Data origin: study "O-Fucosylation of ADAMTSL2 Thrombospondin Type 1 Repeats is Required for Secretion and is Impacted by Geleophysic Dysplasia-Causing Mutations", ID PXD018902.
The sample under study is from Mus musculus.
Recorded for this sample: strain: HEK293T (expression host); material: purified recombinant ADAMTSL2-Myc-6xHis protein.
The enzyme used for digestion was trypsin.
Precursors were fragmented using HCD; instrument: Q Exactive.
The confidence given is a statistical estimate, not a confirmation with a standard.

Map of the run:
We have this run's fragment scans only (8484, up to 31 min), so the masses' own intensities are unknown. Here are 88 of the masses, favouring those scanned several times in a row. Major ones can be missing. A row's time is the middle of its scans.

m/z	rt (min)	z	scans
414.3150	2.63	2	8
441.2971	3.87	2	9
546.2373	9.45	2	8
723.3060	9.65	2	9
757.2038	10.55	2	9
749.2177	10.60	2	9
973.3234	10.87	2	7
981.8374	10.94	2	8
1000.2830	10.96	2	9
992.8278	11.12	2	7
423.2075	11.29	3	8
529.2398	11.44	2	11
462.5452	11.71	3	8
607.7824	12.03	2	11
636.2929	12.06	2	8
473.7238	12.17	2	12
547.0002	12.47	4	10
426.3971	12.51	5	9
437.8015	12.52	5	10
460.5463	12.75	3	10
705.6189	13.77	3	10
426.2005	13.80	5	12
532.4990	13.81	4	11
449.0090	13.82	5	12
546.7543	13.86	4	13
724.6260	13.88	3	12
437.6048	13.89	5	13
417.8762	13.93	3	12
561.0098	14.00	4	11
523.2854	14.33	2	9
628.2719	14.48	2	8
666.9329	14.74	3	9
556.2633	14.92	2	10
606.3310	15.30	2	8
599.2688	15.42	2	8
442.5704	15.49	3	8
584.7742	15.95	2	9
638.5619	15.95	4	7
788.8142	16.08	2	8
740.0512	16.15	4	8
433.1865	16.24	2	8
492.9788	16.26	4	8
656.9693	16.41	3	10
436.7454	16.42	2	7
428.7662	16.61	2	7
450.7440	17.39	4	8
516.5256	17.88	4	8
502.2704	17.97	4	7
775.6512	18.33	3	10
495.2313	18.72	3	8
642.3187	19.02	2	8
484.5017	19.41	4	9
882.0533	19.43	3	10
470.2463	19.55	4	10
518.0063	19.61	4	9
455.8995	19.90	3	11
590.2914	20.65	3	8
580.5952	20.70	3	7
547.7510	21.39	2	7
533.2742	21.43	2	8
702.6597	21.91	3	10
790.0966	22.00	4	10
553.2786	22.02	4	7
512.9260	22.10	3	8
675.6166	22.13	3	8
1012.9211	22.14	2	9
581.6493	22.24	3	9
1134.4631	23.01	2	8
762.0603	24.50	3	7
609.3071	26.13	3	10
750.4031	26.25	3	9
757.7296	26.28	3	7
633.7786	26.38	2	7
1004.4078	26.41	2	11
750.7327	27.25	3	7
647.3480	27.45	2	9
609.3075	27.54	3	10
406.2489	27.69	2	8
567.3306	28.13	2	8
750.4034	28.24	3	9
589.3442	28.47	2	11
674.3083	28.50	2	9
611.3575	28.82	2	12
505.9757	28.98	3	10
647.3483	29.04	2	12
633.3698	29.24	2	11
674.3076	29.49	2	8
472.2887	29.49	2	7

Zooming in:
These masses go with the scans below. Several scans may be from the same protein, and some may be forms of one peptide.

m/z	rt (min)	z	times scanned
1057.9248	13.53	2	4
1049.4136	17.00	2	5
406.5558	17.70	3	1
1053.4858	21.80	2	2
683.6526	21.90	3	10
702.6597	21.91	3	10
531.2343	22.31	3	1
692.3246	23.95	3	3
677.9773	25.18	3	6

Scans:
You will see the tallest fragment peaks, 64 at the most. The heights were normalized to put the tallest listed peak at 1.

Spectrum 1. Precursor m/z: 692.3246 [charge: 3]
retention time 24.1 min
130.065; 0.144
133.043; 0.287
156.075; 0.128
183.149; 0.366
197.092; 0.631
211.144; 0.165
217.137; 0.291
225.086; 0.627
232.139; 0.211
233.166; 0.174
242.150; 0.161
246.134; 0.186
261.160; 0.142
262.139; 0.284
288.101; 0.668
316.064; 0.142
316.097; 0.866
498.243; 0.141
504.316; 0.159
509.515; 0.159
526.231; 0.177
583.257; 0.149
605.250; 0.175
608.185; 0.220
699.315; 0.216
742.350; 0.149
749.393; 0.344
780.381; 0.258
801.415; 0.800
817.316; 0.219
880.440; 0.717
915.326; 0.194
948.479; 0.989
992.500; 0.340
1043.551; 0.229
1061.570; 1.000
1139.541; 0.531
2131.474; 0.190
Sequence: [Delta:H(2)C(2)]-C[Carbamidomethyl]EPIGC[Carbamidomethyl]DGVLFSTHTLDK
Match probability: 0.40
Not ruled out: none
Interpreted peaks: [(1061.570, "y_9"), (948.479, "y_8"), (316.097, "b_2"), (801.415, "y_7"), (880.440, "y_16++"), (288.101, "a_2"), (183.149, "PI-CO internal"), (133.043, "C(cam) immonium"), (262.139, "y_2"), (1043.551, "y_9-H2O"), (915.326, "b_8"), (526.231, "b_4"), (233.166, "LF-CO internal"), (211.144, "PI internal"), (583.257, "b_5"), (261.160, "LF internal")]

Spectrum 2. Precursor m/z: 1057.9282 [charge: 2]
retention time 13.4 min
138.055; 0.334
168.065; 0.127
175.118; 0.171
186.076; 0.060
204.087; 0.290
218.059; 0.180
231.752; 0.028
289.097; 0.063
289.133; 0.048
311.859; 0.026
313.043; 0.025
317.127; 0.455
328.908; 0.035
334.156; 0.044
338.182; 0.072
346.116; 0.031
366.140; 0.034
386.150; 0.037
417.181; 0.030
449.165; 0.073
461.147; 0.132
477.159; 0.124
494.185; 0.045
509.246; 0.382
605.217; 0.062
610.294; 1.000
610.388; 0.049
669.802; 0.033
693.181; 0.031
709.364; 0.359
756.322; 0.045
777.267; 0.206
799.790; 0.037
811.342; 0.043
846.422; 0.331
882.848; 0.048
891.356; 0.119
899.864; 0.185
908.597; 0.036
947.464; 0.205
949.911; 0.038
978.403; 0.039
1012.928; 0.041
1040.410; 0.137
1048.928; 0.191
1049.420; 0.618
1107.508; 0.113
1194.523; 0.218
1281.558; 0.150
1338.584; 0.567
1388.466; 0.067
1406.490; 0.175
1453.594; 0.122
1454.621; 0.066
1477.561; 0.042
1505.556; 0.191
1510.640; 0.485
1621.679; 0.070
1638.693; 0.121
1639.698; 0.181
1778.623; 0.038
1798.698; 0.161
Sequence: C[Carbamidomethyl]GVC[Carbamidomethyl]QGDGSSC[Carbamidomethyl]THVTGNYR
Match probability: 0.99
Not ruled out: none
Interpreted peaks: [(610.294, "y_5"), (1049.420, "p-NH3++"), (1338.584, "y_12"), (1510.640, "y_14"), (317.127, "b_3"), (509.246, "y_4"), (709.364, "y_6"), (846.422, "y_7"), (1194.523, "y_10"), (777.267, "b_7"), (947.464, "y_8"), (1048.928, "p-H2O++"), (1505.556, "b_14"), (899.864, "y_16++"), (1639.698, "y_15 iso1"), (218.059, "b_2"), (1406.490, "b_13"), (175.118, "y_1"), (1798.698, "y_16"), (1281.558, "y_11"), (461.147, "C[Carbamidomethyl]QGD internal"), (477.159, "b_4"), (1453.594, "y_13"), (1638.693, "y_15"), (891.356, "y_16-NH3++"), (1107.508, "y_9"), (449.165, "a_4"), (338.182, "y_2"), (1621.679, "y_15-NH3"), (1388.466, "b_13-H2O"), (289.097, "C[Carbamidomethyl]Q internal"), (605.217, "b_5"), (289.133, "a_3"), (811.342, "y_15-NH3++"), (1477.561, "a_14"), (669.802, "y_12++"), (346.116, "C[Carbamidomethyl]QG internal")]

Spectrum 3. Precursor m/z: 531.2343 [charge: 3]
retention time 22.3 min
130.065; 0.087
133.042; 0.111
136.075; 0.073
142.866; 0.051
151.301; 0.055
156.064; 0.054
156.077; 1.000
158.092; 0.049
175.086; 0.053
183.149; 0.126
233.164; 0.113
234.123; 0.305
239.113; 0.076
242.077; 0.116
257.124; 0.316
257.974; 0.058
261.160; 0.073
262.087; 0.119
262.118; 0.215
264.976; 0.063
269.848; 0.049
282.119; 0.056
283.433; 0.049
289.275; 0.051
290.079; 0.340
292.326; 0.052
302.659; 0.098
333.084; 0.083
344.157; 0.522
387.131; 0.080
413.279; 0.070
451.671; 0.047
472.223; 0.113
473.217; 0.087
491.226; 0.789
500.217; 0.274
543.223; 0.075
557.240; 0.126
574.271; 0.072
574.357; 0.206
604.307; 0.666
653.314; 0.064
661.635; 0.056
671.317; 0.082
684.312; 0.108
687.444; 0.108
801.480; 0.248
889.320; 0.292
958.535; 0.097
Sequence: C[Carbamidomethyl]EPIGC[Carbamidomethyl]DGVLFSTH
Match probability: 0.99
Not ruled out: none
Interpreted peaks: [(156.077, "y_1"), (491.226, "y_4"), (604.307, "y_5"), (344.157, "y_3"), (290.079, "b_2"), (257.124, "y_2"), (889.320, "b_8"), (500.217, "b_4"), (557.240, "b_5"), (262.087, "a_2"), (233.164, "LF-CO internal"), (472.223, "a_4"), (133.042, "a_1"), (302.659, "y_5++"), (473.217, "y_4-H2O"), (333.084, "GC[Carbamidomethyl]D internal"), (387.131, "b_3"), (239.113, "y_2-H2O"), (543.223, "PIGC[Carbamidomethyl]D internal"), (261.160, "LF internal")]

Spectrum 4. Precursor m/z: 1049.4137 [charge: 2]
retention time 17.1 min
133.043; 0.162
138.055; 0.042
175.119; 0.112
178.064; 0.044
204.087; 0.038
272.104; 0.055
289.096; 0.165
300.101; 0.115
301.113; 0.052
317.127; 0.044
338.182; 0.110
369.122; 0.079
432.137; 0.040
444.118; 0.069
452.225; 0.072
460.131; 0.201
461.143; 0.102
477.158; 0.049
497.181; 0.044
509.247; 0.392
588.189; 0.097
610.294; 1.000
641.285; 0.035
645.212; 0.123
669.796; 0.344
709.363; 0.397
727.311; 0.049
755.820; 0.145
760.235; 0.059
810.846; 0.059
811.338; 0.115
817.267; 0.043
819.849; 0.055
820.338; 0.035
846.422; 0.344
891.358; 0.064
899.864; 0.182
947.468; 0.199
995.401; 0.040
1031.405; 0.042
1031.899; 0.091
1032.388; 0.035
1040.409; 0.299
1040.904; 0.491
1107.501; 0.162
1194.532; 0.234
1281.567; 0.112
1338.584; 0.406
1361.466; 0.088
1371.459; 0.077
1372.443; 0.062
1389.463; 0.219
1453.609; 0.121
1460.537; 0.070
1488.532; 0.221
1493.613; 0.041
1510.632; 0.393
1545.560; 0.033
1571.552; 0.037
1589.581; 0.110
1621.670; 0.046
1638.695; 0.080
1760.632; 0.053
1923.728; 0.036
Relative to scan 2, this peptide measures about 17.03 Da lighter. Recurring here: scan 2's y_10, y_11, y_12, y_12++, y_13, y_14, y_15 and y_16++. Shifted by that mass: scan 2's b_3 to 300.101, b_4 to 460.131, b_5 to 588.189, b_7 to 760.235, b_13 to 1389.463.
Sequence: C[Pyro-carbamidomethyl]GVC[Carbamidomethyl]QGDGSSC[Carbamidomethyl]THVTGNYR
Match probability: 0.70
Not ruled out: none
Interpreted peaks: [(610.294, "y_5"), (1040.904, "p-NH3++"), (1338.584, "y_12"), (709.363, "y_6"), (1510.632, "y_14"), (509.247, "y_4"), (846.422, "y_7"), (669.796, "y_12++"), (1040.409, "p-H2O++"), (1194.532, "y_10"), (1488.532, "b_14"), (1389.463, "b_13"), (460.131, "b_4"), (947.468, "y_8"), (899.864, "y_16++"), (289.096, "C[Carbamidomethyl]Q internal"), (1107.501, "y_9"), (133.043, "C(cam) immonium"), (755.820, "y_14++"), (645.212, "b_6"), (1453.609, "y_13"), (300.101, "b_3"), (811.338, "y_15-NH3++"), (1281.567, "y_11"), (175.119, "y_1"), (338.182, "y_2"), (1589.581, "b_15"), (461.143, "C[Carbamidomethyl]QGD internal"), (588.189, "b_5"), (1361.466, "a_13"), (1638.695, "y_15"), (1371.459, "b_13-H2O"), (452.225, "y_3"), (1460.537, "a_14"), (891.358, "y_16-NH3++"), (1372.443, "b_13-NH3"), (760.235, "b_7"), (810.846, "y_15-H2O++"), (819.849, "y_15++"), (272.104, "a_3"), (1760.632, "b_17"), (301.113, "QGD internal"), (727.311, "y_13++"), (1621.670, "y_15-NH3"), (317.127, "GVC[Carbamidomethyl] internal"), (817.267, "b_8"), (1493.613, "y_14-NH3"), (432.137, "a_4"), (641.285, "y_11++")]

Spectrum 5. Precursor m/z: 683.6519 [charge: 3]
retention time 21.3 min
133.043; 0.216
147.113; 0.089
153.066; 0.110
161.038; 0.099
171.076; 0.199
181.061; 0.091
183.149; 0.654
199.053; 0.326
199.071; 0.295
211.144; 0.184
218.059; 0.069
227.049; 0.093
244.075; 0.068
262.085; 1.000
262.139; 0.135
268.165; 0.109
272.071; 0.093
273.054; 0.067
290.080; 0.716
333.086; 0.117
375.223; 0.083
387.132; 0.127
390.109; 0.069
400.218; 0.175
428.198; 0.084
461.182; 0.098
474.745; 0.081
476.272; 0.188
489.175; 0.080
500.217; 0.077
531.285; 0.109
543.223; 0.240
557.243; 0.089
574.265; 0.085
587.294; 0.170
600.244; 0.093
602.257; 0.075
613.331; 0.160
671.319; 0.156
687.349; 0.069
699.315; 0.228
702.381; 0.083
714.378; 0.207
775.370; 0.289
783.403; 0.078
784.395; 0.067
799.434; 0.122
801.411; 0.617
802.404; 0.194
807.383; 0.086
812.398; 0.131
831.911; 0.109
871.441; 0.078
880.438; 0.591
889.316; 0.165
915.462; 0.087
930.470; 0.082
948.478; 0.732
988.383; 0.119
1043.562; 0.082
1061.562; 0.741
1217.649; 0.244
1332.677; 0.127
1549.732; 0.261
Against scan 3, the neutral mass is about 457.25 Da heavier. Recurring here: scan 3's b_2, b_3, b_4, b_5 and b_8. Shifted by that mass: that scan's y_1 to 613.331 (y_5 here), y_2 to 714.378 (y_6 here), y_3 to 801.411 (y_7 here), y_4 to 948.478 (y_8 here), y_5 to 1061.562 (y_9 here).
Sequence: C[Carbamidomethyl]EPIGC[Carbamidomethyl]DGVLFSTHTLDK
Match probability: 0.99
Not ruled out: none
Interpreted peaks: [(262.085, "a_2"), (1061.562, "y_9"), (948.478, "y_8"), (290.080, "b_2"), (183.149, "PI-CO internal"), (801.411, "y_7"), (880.438, "y_16++"), (775.370, "y_14++"), (1549.732, "y_14"), (1217.649, "y_11"), (543.223, "PIGC[Carbamidomethyl]D internal"), (133.043, "a_1"), (714.378, "y_6"), (476.272, "y_4"), (211.144, "PI internal"), (587.294, "y_16+++"), (889.316, "b_8"), (613.331, "y_5"), (262.139, "y_2"), (1332.677, "y_12"), (387.132, "b_3"), (988.383, "b_9"), (333.086, "GC[Carbamidomethyl]D internal"), (268.165, "PIG internal"), (831.911, "y_15++"), (531.285, "y_9++"), (272.071, "b_2-H2O"), (600.244, "PIGC[Carbamidomethyl]DG internal"), (557.243, "b_5"), (147.113, "y_1"), (428.198, "PIGC[Carbamidomethyl] internal"), (375.223, "y_3"), (930.470, "y_8-H2O"), (474.745, "y_8++"), (783.403, "y_7-H2O"), (500.217, "b_4"), (390.109, "GC[Carbamidomethyl]DG internal"), (218.059, "GC[Carbamidomethyl] internal")]

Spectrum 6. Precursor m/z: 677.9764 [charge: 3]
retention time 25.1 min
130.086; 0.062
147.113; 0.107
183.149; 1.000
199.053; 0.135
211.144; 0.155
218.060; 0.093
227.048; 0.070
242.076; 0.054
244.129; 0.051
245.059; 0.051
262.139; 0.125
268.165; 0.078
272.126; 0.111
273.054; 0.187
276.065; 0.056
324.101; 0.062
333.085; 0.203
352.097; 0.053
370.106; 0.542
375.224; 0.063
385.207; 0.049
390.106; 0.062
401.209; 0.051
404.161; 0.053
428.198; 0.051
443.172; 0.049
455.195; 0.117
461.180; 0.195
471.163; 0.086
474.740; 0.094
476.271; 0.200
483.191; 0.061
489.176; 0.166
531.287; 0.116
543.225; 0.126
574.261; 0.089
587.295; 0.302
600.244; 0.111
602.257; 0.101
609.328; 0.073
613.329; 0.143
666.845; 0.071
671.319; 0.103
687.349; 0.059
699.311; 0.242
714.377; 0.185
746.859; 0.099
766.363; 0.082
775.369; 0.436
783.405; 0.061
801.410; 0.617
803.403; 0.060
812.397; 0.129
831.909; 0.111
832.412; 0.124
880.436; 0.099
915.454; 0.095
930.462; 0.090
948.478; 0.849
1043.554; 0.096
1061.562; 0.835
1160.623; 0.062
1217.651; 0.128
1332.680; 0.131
Compared with scan 5, the neutral mass is about 17.03 Da lighter. Recurring here: that scan's y_9, y_9++, y_11, y_12, y_14++, y_15++, y_16++ and y_16+++. Moved by the same mass: scan 5's b_2 to 273.054, b_3 to 370.106, b_4 to 483.191.
Sequence: C[Pyro-carbamidomethyl]EPIGC[Carbamidomethyl]DGVLFSTHTLDK
Match probability: 0.75
Not ruled out: none
Interpreted peaks: [(183.149, "PI-CO internal"), (948.478, "y_8"), (1061.562, "y_9"), (801.410, "y_7"), (370.106, "b_3"), (775.369, "y_14++"), (587.295, "y_16+++"), (333.085, "GC[Carbamidomethyl]D internal"), (476.271, "y_4"), (273.054, "b_2"), (714.377, "y_6"), (211.144, "PI internal"), (613.329, "y_5"), (1332.680, "y_12"), (1217.651, "y_11"), (543.225, "PIGC[Carbamidomethyl]D internal"), (262.139, "y_2"), (832.412, "y_15++ iso1"), (455.195, "a_4"), (531.287, "y_9++"), (272.126, "DGV internal"), (831.909, "y_15++"), (600.244, "PIGC[Carbamidomethyl]DG internal"), (147.113, "y_1"), (746.859, "y_13++"), (880.436, "y_16++"), (1043.554, "y_9-H2O"), (474.740, "y_8++"), (218.060, "GC[Carbamidomethyl] internal"), (930.462, "y_8-H2O"), (766.363, "y_14-H2O++"), (268.165, "PIG internal"), (609.328, "y_11++"), (666.845, "y_12++"), (375.224, "y_3"), (1160.623, "y_10"), (130.086, "y_1-NH3"), (390.106, "GC[Carbamidomethyl]DG internal"), (483.191, "b_4"), (783.405, "y_7-H2O"), (276.065, "C[Carbamidomethyl]D internal"), (352.097, "b_3-H2O"), (428.198, "PIGC[Carbamidomethyl] internal"), (401.209, "y_7++"), (245.059, "a_2"), (244.129, "y_2-H2O"), (385.207, "DGVL internal")]

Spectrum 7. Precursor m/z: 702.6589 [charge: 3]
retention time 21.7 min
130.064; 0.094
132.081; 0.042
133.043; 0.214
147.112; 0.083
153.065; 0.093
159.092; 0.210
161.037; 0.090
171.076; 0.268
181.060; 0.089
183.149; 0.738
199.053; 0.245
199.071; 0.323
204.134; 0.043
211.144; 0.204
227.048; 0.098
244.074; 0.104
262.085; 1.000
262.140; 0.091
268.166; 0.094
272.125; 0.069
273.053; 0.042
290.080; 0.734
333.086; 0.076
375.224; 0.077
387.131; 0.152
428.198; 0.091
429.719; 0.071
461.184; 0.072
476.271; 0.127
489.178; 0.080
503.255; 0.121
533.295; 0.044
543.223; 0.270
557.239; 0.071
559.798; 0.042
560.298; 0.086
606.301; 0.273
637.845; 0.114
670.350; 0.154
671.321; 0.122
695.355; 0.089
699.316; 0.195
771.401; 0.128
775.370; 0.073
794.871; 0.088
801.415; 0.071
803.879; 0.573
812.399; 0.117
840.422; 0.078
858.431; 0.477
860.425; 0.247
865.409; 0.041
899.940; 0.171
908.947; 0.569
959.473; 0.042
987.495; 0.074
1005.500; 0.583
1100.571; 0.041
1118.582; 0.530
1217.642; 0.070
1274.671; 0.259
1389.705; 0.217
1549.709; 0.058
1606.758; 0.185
Compared with scan 5, the neutral mass is about 57.02 Da heavier. The peaks in common include scan 5's b_2, b_3, b_5, y_1, y_2, y_3 and y_4. Shifted by that mass, divided by the ion's charge: that scan's y_5 to 670.350, y_6 to 771.401, y_7 to 858.431, y_8 to 1005.500, y_8++ to 503.255.
Sequence: C[Carbamidomethyl]EPIGC[Carbamidomethyl]DGVLFSTH[Carbamidomethyl]TLDK
Match probability: 0.75
Not ruled out: none
Interpreted peaks: [(262.085, "a_2"), (183.149, "PI-CO internal"), (290.080, "b_2"), (1005.500, "y_8"), (803.879, "y_14++"), (908.947, "y_16++"), (1118.582, "y_9"), (858.431, "y_7"), (606.301, "y_16+++"), (543.223, "PIGC[Carbamidomethyl]D internal"), (1274.671, "y_11"), (860.425, "y_15++"), (1389.705, "y_12"), (133.043, "a_1"), (211.144, "PI internal"), (1606.758, "y_14"), (899.940, "y_16-H2O++"), (670.350, "y_5"), (387.131, "b_3"), (771.401, "y_6"), (476.271, "y_4"), (503.255, "y_8++"), (637.845, "y_11++"), (268.166, "PIG internal"), (262.140, "y_2"), (428.198, "PIGC[Carbamidomethyl] internal"), (695.355, "y_12++"), (794.871, "y_14-H2O++"), (147.112, "y_1"), (840.422, "y_7-H2O"), (375.224, "y_3"), (333.086, "GC[Carbamidomethyl]D internal"), (987.495, "y_8-H2O"), (775.370, "y_13++"), (429.719, "y_7++"), (557.239, "b_5"), (1217.642, "y_10"), (272.125, "DGV internal"), (559.798, "y_9++"), (1100.571, "y_9-H2O")]

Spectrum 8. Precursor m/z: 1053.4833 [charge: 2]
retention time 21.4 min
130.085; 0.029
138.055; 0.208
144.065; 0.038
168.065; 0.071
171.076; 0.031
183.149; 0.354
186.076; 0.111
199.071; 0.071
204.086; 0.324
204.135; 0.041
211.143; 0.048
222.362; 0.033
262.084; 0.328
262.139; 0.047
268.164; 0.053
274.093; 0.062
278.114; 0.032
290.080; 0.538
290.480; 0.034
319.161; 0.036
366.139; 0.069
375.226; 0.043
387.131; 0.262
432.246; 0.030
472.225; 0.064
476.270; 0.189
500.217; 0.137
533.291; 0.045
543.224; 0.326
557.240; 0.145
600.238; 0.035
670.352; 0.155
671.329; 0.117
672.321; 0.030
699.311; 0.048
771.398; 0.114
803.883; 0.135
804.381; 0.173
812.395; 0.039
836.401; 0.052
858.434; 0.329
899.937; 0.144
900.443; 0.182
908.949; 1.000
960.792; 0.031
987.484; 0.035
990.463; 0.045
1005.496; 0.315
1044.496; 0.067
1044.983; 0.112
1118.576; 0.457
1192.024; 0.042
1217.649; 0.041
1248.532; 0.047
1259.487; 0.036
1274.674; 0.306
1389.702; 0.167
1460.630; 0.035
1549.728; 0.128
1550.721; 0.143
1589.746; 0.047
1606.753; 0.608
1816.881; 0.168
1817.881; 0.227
Relative to scan 5, this peptide measures about 57.02 Da heavier. Shared peaks include scan 5's b_2, b_3, b_4, b_5, y_2, y_3 and y_4. Moved by the same mass: that scan's y_5 to 670.352, y_6 to 771.398, y_7 to 858.434, y_8 to 1005.496, y_9 to 1118.576.
Sequence: C[Carbamidomethyl]EPIGC[Carbamidomethyl]DGVLFSTH[Carbamidomethyl]TLDK
Match probability: 0.60
Not ruled out: C[Carbamidomethyl]EPIGC[Carbamidomethyl]DGVLFSTHTLD[Carbamidomethyl]K 0.10
The peaks do not settle the modification site.
Interpreted peaks (best match): [(908.949, "y_16++"), (1606.753, "y_14"), (290.080, "b_2"), (1118.576, "y_9"), (183.149, "PI-CO internal"), (858.434, "y_7"), (262.084, "a_2"), (543.224, "PIGC[Carbamidomethyl]D internal"), (1005.496, "y_8"), (1274.674, "y_11"), (387.131, "b_3"), (1817.881, "y_16 iso1"), (476.270, "y_4"), (900.443, "y_16-NH3++"), (804.381, "y_14++ iso1"), (1816.881, "y_16"), (1389.702, "y_12"), (670.352, "y_5"), (557.240, "b_5"), (899.937, "y_16-H2O++"), (1550.721, "y_13 iso1"), (500.217, "b_4"), (803.883, "y_14++"), (1549.728, "y_13"), (771.398, "y_6"), (1044.983, "p-NH3++"), (268.164, "PIG internal"), (211.143, "PI internal"), (1248.532, "b_11"), (262.139, "y_2"), (375.226, "y_3"), (1217.649, "y_10"), (987.484, "y_8-H2O"), (130.085, "y_1-NH3")]

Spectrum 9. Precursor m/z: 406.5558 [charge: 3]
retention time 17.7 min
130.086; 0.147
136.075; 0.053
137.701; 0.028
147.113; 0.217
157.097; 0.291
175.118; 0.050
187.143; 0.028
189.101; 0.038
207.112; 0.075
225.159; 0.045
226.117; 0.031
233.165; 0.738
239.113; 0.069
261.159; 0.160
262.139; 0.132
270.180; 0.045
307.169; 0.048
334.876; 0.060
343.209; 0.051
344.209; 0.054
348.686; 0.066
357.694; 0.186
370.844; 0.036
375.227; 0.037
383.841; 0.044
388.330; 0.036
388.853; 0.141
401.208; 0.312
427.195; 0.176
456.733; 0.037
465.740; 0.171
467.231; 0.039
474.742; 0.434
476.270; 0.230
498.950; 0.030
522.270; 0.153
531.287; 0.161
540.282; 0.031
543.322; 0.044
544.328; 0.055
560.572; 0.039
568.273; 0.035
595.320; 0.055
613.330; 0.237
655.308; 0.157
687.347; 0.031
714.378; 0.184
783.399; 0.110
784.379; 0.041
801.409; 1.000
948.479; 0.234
Relative to scan 5, this peptide measures about 831.29 Da lighter. Recurring here: scan 5's y_3, y_4, y_5, y_6, y_7, y_8, y_8++ and y_9++. Moved by the same mass: that scan's b_9 to 157.097 (b_2 here).
Sequence: GVLFSTHTLDK
Match probability: 0.99
Not ruled out: none
Interpreted peaks: [(801.409, "y_7"), (233.165, "LF-CO internal"), (474.742, "y_8++"), (401.208, "y_7++"), (157.097, "b_2"), (613.330, "y_5"), (948.479, "y_8"), (476.270, "y_4"), (147.113, "y_1"), (357.694, "y_6++"), (714.378, "y_6"), (427.195, "STHT internal"), (465.740, "y_8-H2O++"), (531.287, "y_9++"), (261.159, "LF internal"), (130.086, "y_1-NH3"), (262.139, "y_2"), (783.399, "y_7-H2O"), (239.113, "TH internal"), (348.686, "y_6-H2O++"), (595.320, "y_5-H2O"), (307.169, "y_5++"), (270.180, "b_3"), (784.379, "y_7-NH3"), (375.227, "y_3")]

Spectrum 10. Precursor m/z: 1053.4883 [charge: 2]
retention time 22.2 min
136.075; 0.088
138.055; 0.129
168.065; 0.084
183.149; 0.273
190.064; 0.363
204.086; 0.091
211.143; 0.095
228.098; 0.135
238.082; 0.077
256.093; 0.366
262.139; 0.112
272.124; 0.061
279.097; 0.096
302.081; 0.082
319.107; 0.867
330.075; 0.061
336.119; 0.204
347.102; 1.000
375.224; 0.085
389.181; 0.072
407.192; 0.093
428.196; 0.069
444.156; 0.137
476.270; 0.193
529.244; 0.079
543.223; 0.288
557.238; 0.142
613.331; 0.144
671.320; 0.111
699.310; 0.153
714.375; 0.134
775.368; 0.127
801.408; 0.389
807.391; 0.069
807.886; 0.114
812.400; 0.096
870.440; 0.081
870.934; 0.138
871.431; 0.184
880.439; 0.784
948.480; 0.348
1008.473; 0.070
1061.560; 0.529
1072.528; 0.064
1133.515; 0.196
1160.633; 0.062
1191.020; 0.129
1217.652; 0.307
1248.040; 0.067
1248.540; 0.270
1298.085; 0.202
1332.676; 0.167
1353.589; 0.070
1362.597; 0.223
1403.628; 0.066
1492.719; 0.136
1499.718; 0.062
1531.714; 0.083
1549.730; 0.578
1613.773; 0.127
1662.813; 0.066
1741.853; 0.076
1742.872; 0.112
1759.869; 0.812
Relative to scan 5, the neutral mass is about 57.03 Da heavier. Shared peaks include scan 5's y_7, y_8, y_9, y_11, y_12, y_14, y_14++ and y_16++. Shifted by that mass: scan 5's b_2 to 347.102, b_3 to 444.156, b_4 to 557.238.
Sequence: [Carbamidomethyl]-C[Carbamidomethyl]EPIGC[Carbamidomethyl]DGVLFSTHTLDK
Match probability: 0.75
Not ruled out: none
Interpreted peaks: [(347.102, "b_2"), (319.107, "a_2"), (1759.869, "y_16"), (880.439, "y_16++"), (1549.730, "y_14"), (1061.560, "y_9"), (801.408, "y_7"), (190.064, "a_1"), (948.480, "y_8"), (1217.652, "y_11"), (543.223, "PIGC[Carbamidomethyl]D internal"), (183.149, "PI-CO internal"), (476.270, "y_4"), (871.431, "y_16-H2O++"), (1332.676, "y_12"), (613.331, "y_5"), (557.238, "b_4"), (444.156, "b_3"), (1492.719, "y_13"), (714.375, "y_6"), (775.368, "y_14++"), (262.139, "y_2"), (211.143, "PI internal"), (375.224, "y_3"), (1531.714, "y_14-H2O"), (529.244, "a_4"), (1741.853, "y_16-H2O"), (428.196, "PIGC[Carbamidomethyl] internal"), (1662.813, "y_15"), (1160.633, "y_10"), (272.124, "DGV internal")]

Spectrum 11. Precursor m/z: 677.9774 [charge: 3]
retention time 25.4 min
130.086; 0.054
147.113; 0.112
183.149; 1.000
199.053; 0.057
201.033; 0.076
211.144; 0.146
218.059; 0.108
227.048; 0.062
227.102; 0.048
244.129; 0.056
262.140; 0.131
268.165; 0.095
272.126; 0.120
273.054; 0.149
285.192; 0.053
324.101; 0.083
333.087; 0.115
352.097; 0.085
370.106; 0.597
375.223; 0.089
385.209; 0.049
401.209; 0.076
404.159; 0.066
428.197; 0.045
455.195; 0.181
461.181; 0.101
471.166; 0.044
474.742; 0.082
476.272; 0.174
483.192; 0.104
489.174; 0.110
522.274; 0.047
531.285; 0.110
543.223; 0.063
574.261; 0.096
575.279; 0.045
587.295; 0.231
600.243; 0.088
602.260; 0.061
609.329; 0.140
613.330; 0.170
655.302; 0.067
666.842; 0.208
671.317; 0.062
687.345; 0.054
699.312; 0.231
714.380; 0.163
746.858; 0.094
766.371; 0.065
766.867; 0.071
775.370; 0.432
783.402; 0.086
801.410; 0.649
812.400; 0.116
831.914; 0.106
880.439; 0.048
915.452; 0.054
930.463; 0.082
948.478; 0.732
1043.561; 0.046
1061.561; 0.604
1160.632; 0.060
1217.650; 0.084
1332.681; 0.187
Compared with scan 5, the neutral mass is about 17.02 Da lighter. Shared peaks include scan 5's y_9, y_9++, y_11, y_12, y_14++, y_15++, y_16++ and y_16+++. Moved by the same mass: scan 5's b_2 to 273.054, b_3 to 370.106, b_4 to 483.192.
Sequence: C[Pyro-carbamidomethyl]EPIGC[Carbamidomethyl]DGVLFSTHTLDK
Match probability: 0.75
Not ruled out: none
Interpreted peaks: [(183.149, "PI-CO internal"), (948.478, "y_8"), (801.410, "y_7"), (1061.561, "y_9"), (370.106, "b_3"), (775.370, "y_14++"), (587.295, "y_16+++"), (666.842, "y_12++"), (1332.681, "y_12"), (455.195, "a_4"), (476.272, "y_4"), (613.330, "y_5"), (714.380, "y_6"), (273.054, "b_2"), (211.144, "PI internal"), (609.329, "y_11++"), (262.140, "y_2"), (272.126, "DGV internal"), (333.087, "GC[Carbamidomethyl]D internal"), (147.113, "y_1"), (531.285, "y_9++"), (218.059, "GC[Carbamidomethyl] internal"), (831.914, "y_15++"), (483.192, "b_4"), (268.165, "PIG internal"), (746.858, "y_13++"), (375.223, "y_3"), (600.243, "PIGC[Carbamidomethyl]DG internal"), (783.402, "y_7-H2O"), (352.097, "b_3-H2O"), (1217.650, "y_11"), (474.742, "y_8++"), (930.463, "y_8-H2O"), (401.209, "y_7++"), (766.867, "y_14-H2O++ iso1"), (766.371, "y_14-H2O++"), (543.223, "PIGC[Carbamidomethyl]D internal"), (1160.632, "y_10"), (244.129, "y_2-H2O"), (130.086, "y_1-NH3"), (385.209, "DGVL internal"), (227.102, "EP internal"), (880.439, "y_16++"), (522.274, "y_9-H2O++"), (1043.561, "y_9-H2O"), (428.197, "PIGC[Carbamidomethyl] internal")]

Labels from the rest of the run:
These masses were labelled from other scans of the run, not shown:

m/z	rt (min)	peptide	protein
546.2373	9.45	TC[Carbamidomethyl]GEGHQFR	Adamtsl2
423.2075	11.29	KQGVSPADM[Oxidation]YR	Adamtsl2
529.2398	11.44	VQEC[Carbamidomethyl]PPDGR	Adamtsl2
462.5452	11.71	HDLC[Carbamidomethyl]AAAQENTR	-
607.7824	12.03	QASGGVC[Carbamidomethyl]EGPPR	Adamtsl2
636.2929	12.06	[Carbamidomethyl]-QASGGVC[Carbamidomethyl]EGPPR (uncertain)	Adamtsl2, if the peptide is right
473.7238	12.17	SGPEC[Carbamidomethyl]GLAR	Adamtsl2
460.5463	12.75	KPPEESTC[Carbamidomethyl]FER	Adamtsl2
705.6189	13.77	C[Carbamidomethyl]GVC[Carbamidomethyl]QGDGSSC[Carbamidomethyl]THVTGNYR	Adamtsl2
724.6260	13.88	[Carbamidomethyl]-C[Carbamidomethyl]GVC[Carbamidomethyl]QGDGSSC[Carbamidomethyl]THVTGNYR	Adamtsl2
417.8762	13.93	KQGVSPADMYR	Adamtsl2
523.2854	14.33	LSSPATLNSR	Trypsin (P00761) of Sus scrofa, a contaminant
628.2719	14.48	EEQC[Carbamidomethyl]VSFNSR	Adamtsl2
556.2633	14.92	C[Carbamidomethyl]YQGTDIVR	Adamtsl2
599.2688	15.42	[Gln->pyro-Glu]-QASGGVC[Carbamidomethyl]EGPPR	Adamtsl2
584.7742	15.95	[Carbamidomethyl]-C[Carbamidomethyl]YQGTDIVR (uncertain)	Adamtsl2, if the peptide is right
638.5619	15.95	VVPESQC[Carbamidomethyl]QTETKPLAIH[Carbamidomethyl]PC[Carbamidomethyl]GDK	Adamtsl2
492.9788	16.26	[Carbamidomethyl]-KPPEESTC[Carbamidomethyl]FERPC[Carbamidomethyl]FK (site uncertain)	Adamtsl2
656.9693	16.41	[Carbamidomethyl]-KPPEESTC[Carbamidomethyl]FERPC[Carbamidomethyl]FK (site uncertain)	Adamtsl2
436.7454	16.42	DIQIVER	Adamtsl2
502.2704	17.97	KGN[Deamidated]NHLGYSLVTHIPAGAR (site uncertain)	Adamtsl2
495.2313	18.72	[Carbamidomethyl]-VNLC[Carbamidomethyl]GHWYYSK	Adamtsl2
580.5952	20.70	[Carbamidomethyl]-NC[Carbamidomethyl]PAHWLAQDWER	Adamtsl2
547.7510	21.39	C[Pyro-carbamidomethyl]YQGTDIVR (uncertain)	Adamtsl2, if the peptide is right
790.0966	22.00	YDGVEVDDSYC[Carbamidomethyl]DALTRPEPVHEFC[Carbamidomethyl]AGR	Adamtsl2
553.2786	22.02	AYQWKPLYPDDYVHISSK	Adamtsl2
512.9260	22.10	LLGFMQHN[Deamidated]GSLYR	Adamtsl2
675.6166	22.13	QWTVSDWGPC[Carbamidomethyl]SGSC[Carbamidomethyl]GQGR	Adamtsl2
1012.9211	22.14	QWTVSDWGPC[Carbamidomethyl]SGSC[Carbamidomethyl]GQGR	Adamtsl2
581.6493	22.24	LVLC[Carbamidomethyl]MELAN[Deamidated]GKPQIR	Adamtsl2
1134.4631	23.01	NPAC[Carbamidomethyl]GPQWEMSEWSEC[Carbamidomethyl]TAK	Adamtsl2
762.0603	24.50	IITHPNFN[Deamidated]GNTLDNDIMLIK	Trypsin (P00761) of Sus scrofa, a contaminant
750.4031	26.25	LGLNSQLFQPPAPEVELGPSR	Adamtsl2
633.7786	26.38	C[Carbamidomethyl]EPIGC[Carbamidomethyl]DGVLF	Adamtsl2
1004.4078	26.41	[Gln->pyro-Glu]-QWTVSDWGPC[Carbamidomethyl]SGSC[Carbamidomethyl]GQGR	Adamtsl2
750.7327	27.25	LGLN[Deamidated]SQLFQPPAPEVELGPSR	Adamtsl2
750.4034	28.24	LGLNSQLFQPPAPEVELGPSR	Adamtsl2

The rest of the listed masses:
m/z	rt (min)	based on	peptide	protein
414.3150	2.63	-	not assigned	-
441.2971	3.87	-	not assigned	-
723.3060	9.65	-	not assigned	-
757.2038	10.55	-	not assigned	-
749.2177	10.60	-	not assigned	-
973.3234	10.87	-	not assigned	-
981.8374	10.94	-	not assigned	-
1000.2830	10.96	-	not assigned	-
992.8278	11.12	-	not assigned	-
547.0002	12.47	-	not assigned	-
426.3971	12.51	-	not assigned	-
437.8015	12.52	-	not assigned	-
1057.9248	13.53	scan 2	C[Carbamidomethyl]GVC[Carbamidomethyl]QGDGSSC[Carbamidomethyl]THVTGNYR	Adamtsl2
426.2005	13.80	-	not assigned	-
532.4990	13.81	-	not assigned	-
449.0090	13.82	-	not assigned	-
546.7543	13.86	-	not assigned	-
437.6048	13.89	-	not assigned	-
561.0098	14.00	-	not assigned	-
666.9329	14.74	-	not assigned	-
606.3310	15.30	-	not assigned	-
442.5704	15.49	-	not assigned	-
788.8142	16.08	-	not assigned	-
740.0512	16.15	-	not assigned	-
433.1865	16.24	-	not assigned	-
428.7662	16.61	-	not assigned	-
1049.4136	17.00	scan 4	C[Pyro-carbamidomethyl]GVC[Carbamidomethyl]QGDGSSC[Carbamidomethyl]THVTGNYR (uncertain)	Adamtsl2, if the peptide is right
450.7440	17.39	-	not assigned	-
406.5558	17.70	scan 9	GVLFSTHTLDK	Adamtsl2
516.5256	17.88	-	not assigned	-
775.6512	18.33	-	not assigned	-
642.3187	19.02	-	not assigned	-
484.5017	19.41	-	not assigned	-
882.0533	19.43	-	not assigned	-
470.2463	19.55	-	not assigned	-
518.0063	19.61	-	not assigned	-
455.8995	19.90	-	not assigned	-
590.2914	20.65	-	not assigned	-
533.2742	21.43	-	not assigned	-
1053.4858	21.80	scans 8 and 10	[Carbamidomethyl]-C[Carbamidomethyl]EPIGC[Carbamidomethyl]DGVLFSTHTLDK (uncertain)	Adamtsl2, if the peptide is right
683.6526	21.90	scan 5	C[Carbamidomethyl]EPIGC[Carbamidomethyl]DGVLFSTHTLDK	Adamtsl2
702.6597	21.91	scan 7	C[Carbamidomethyl]EPIGC[Carbamidomethyl]DGVLFSTH[Carbamidomethyl]TLDK (uncertain)	Adamtsl2, if the peptide is right
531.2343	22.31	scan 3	C[Carbamidomethyl]EPIGC[Carbamidomethyl]DGVLFSTH	Adamtsl2
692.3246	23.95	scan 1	[Delta:H(2)C(2)]-C[Carbamidomethyl]EPIGC[Carbamidomethyl]DGVLFSTHTLDK (only a guess)	Adamtsl2, if the peptide is right
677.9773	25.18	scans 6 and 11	C[Pyro-carbamidomethyl]EPIGC[Carbamidomethyl]DGVLFSTHTLDK (uncertain)	Adamtsl2, if the peptide is right
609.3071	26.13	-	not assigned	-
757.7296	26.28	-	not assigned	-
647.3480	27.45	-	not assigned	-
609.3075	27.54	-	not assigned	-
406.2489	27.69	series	probably a PEG-type polymer or detergent, one of a series with steps of C2H4O	-
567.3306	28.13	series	probably a PEG-type polymer or detergent, one of a series with steps of C2H4O	-
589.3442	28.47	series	probably a PEG-type polymer or detergent, one of a series with steps of C2H4O	-
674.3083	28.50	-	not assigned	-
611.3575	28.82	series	probably a PEG-type polymer or detergent, one of a series with steps of C2H4O	-
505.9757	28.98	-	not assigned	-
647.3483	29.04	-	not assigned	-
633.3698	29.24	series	probably a PEG-type polymer or detergent, one of a series with steps of C2H4O	-
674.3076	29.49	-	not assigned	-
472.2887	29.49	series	probably a PEG-type polymer or detergent, one of a series with steps of C2H4O	-

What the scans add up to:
- Scans 2, 3, 5 and 9: 4 peptides of ADAMTS-like protein 2 (Adamtsl2, Q7TSK7). These scans cover residues 185-221 of its 957 residues. Scans 1, 4, 6, 7, 8, 10 and 11 may belong here too.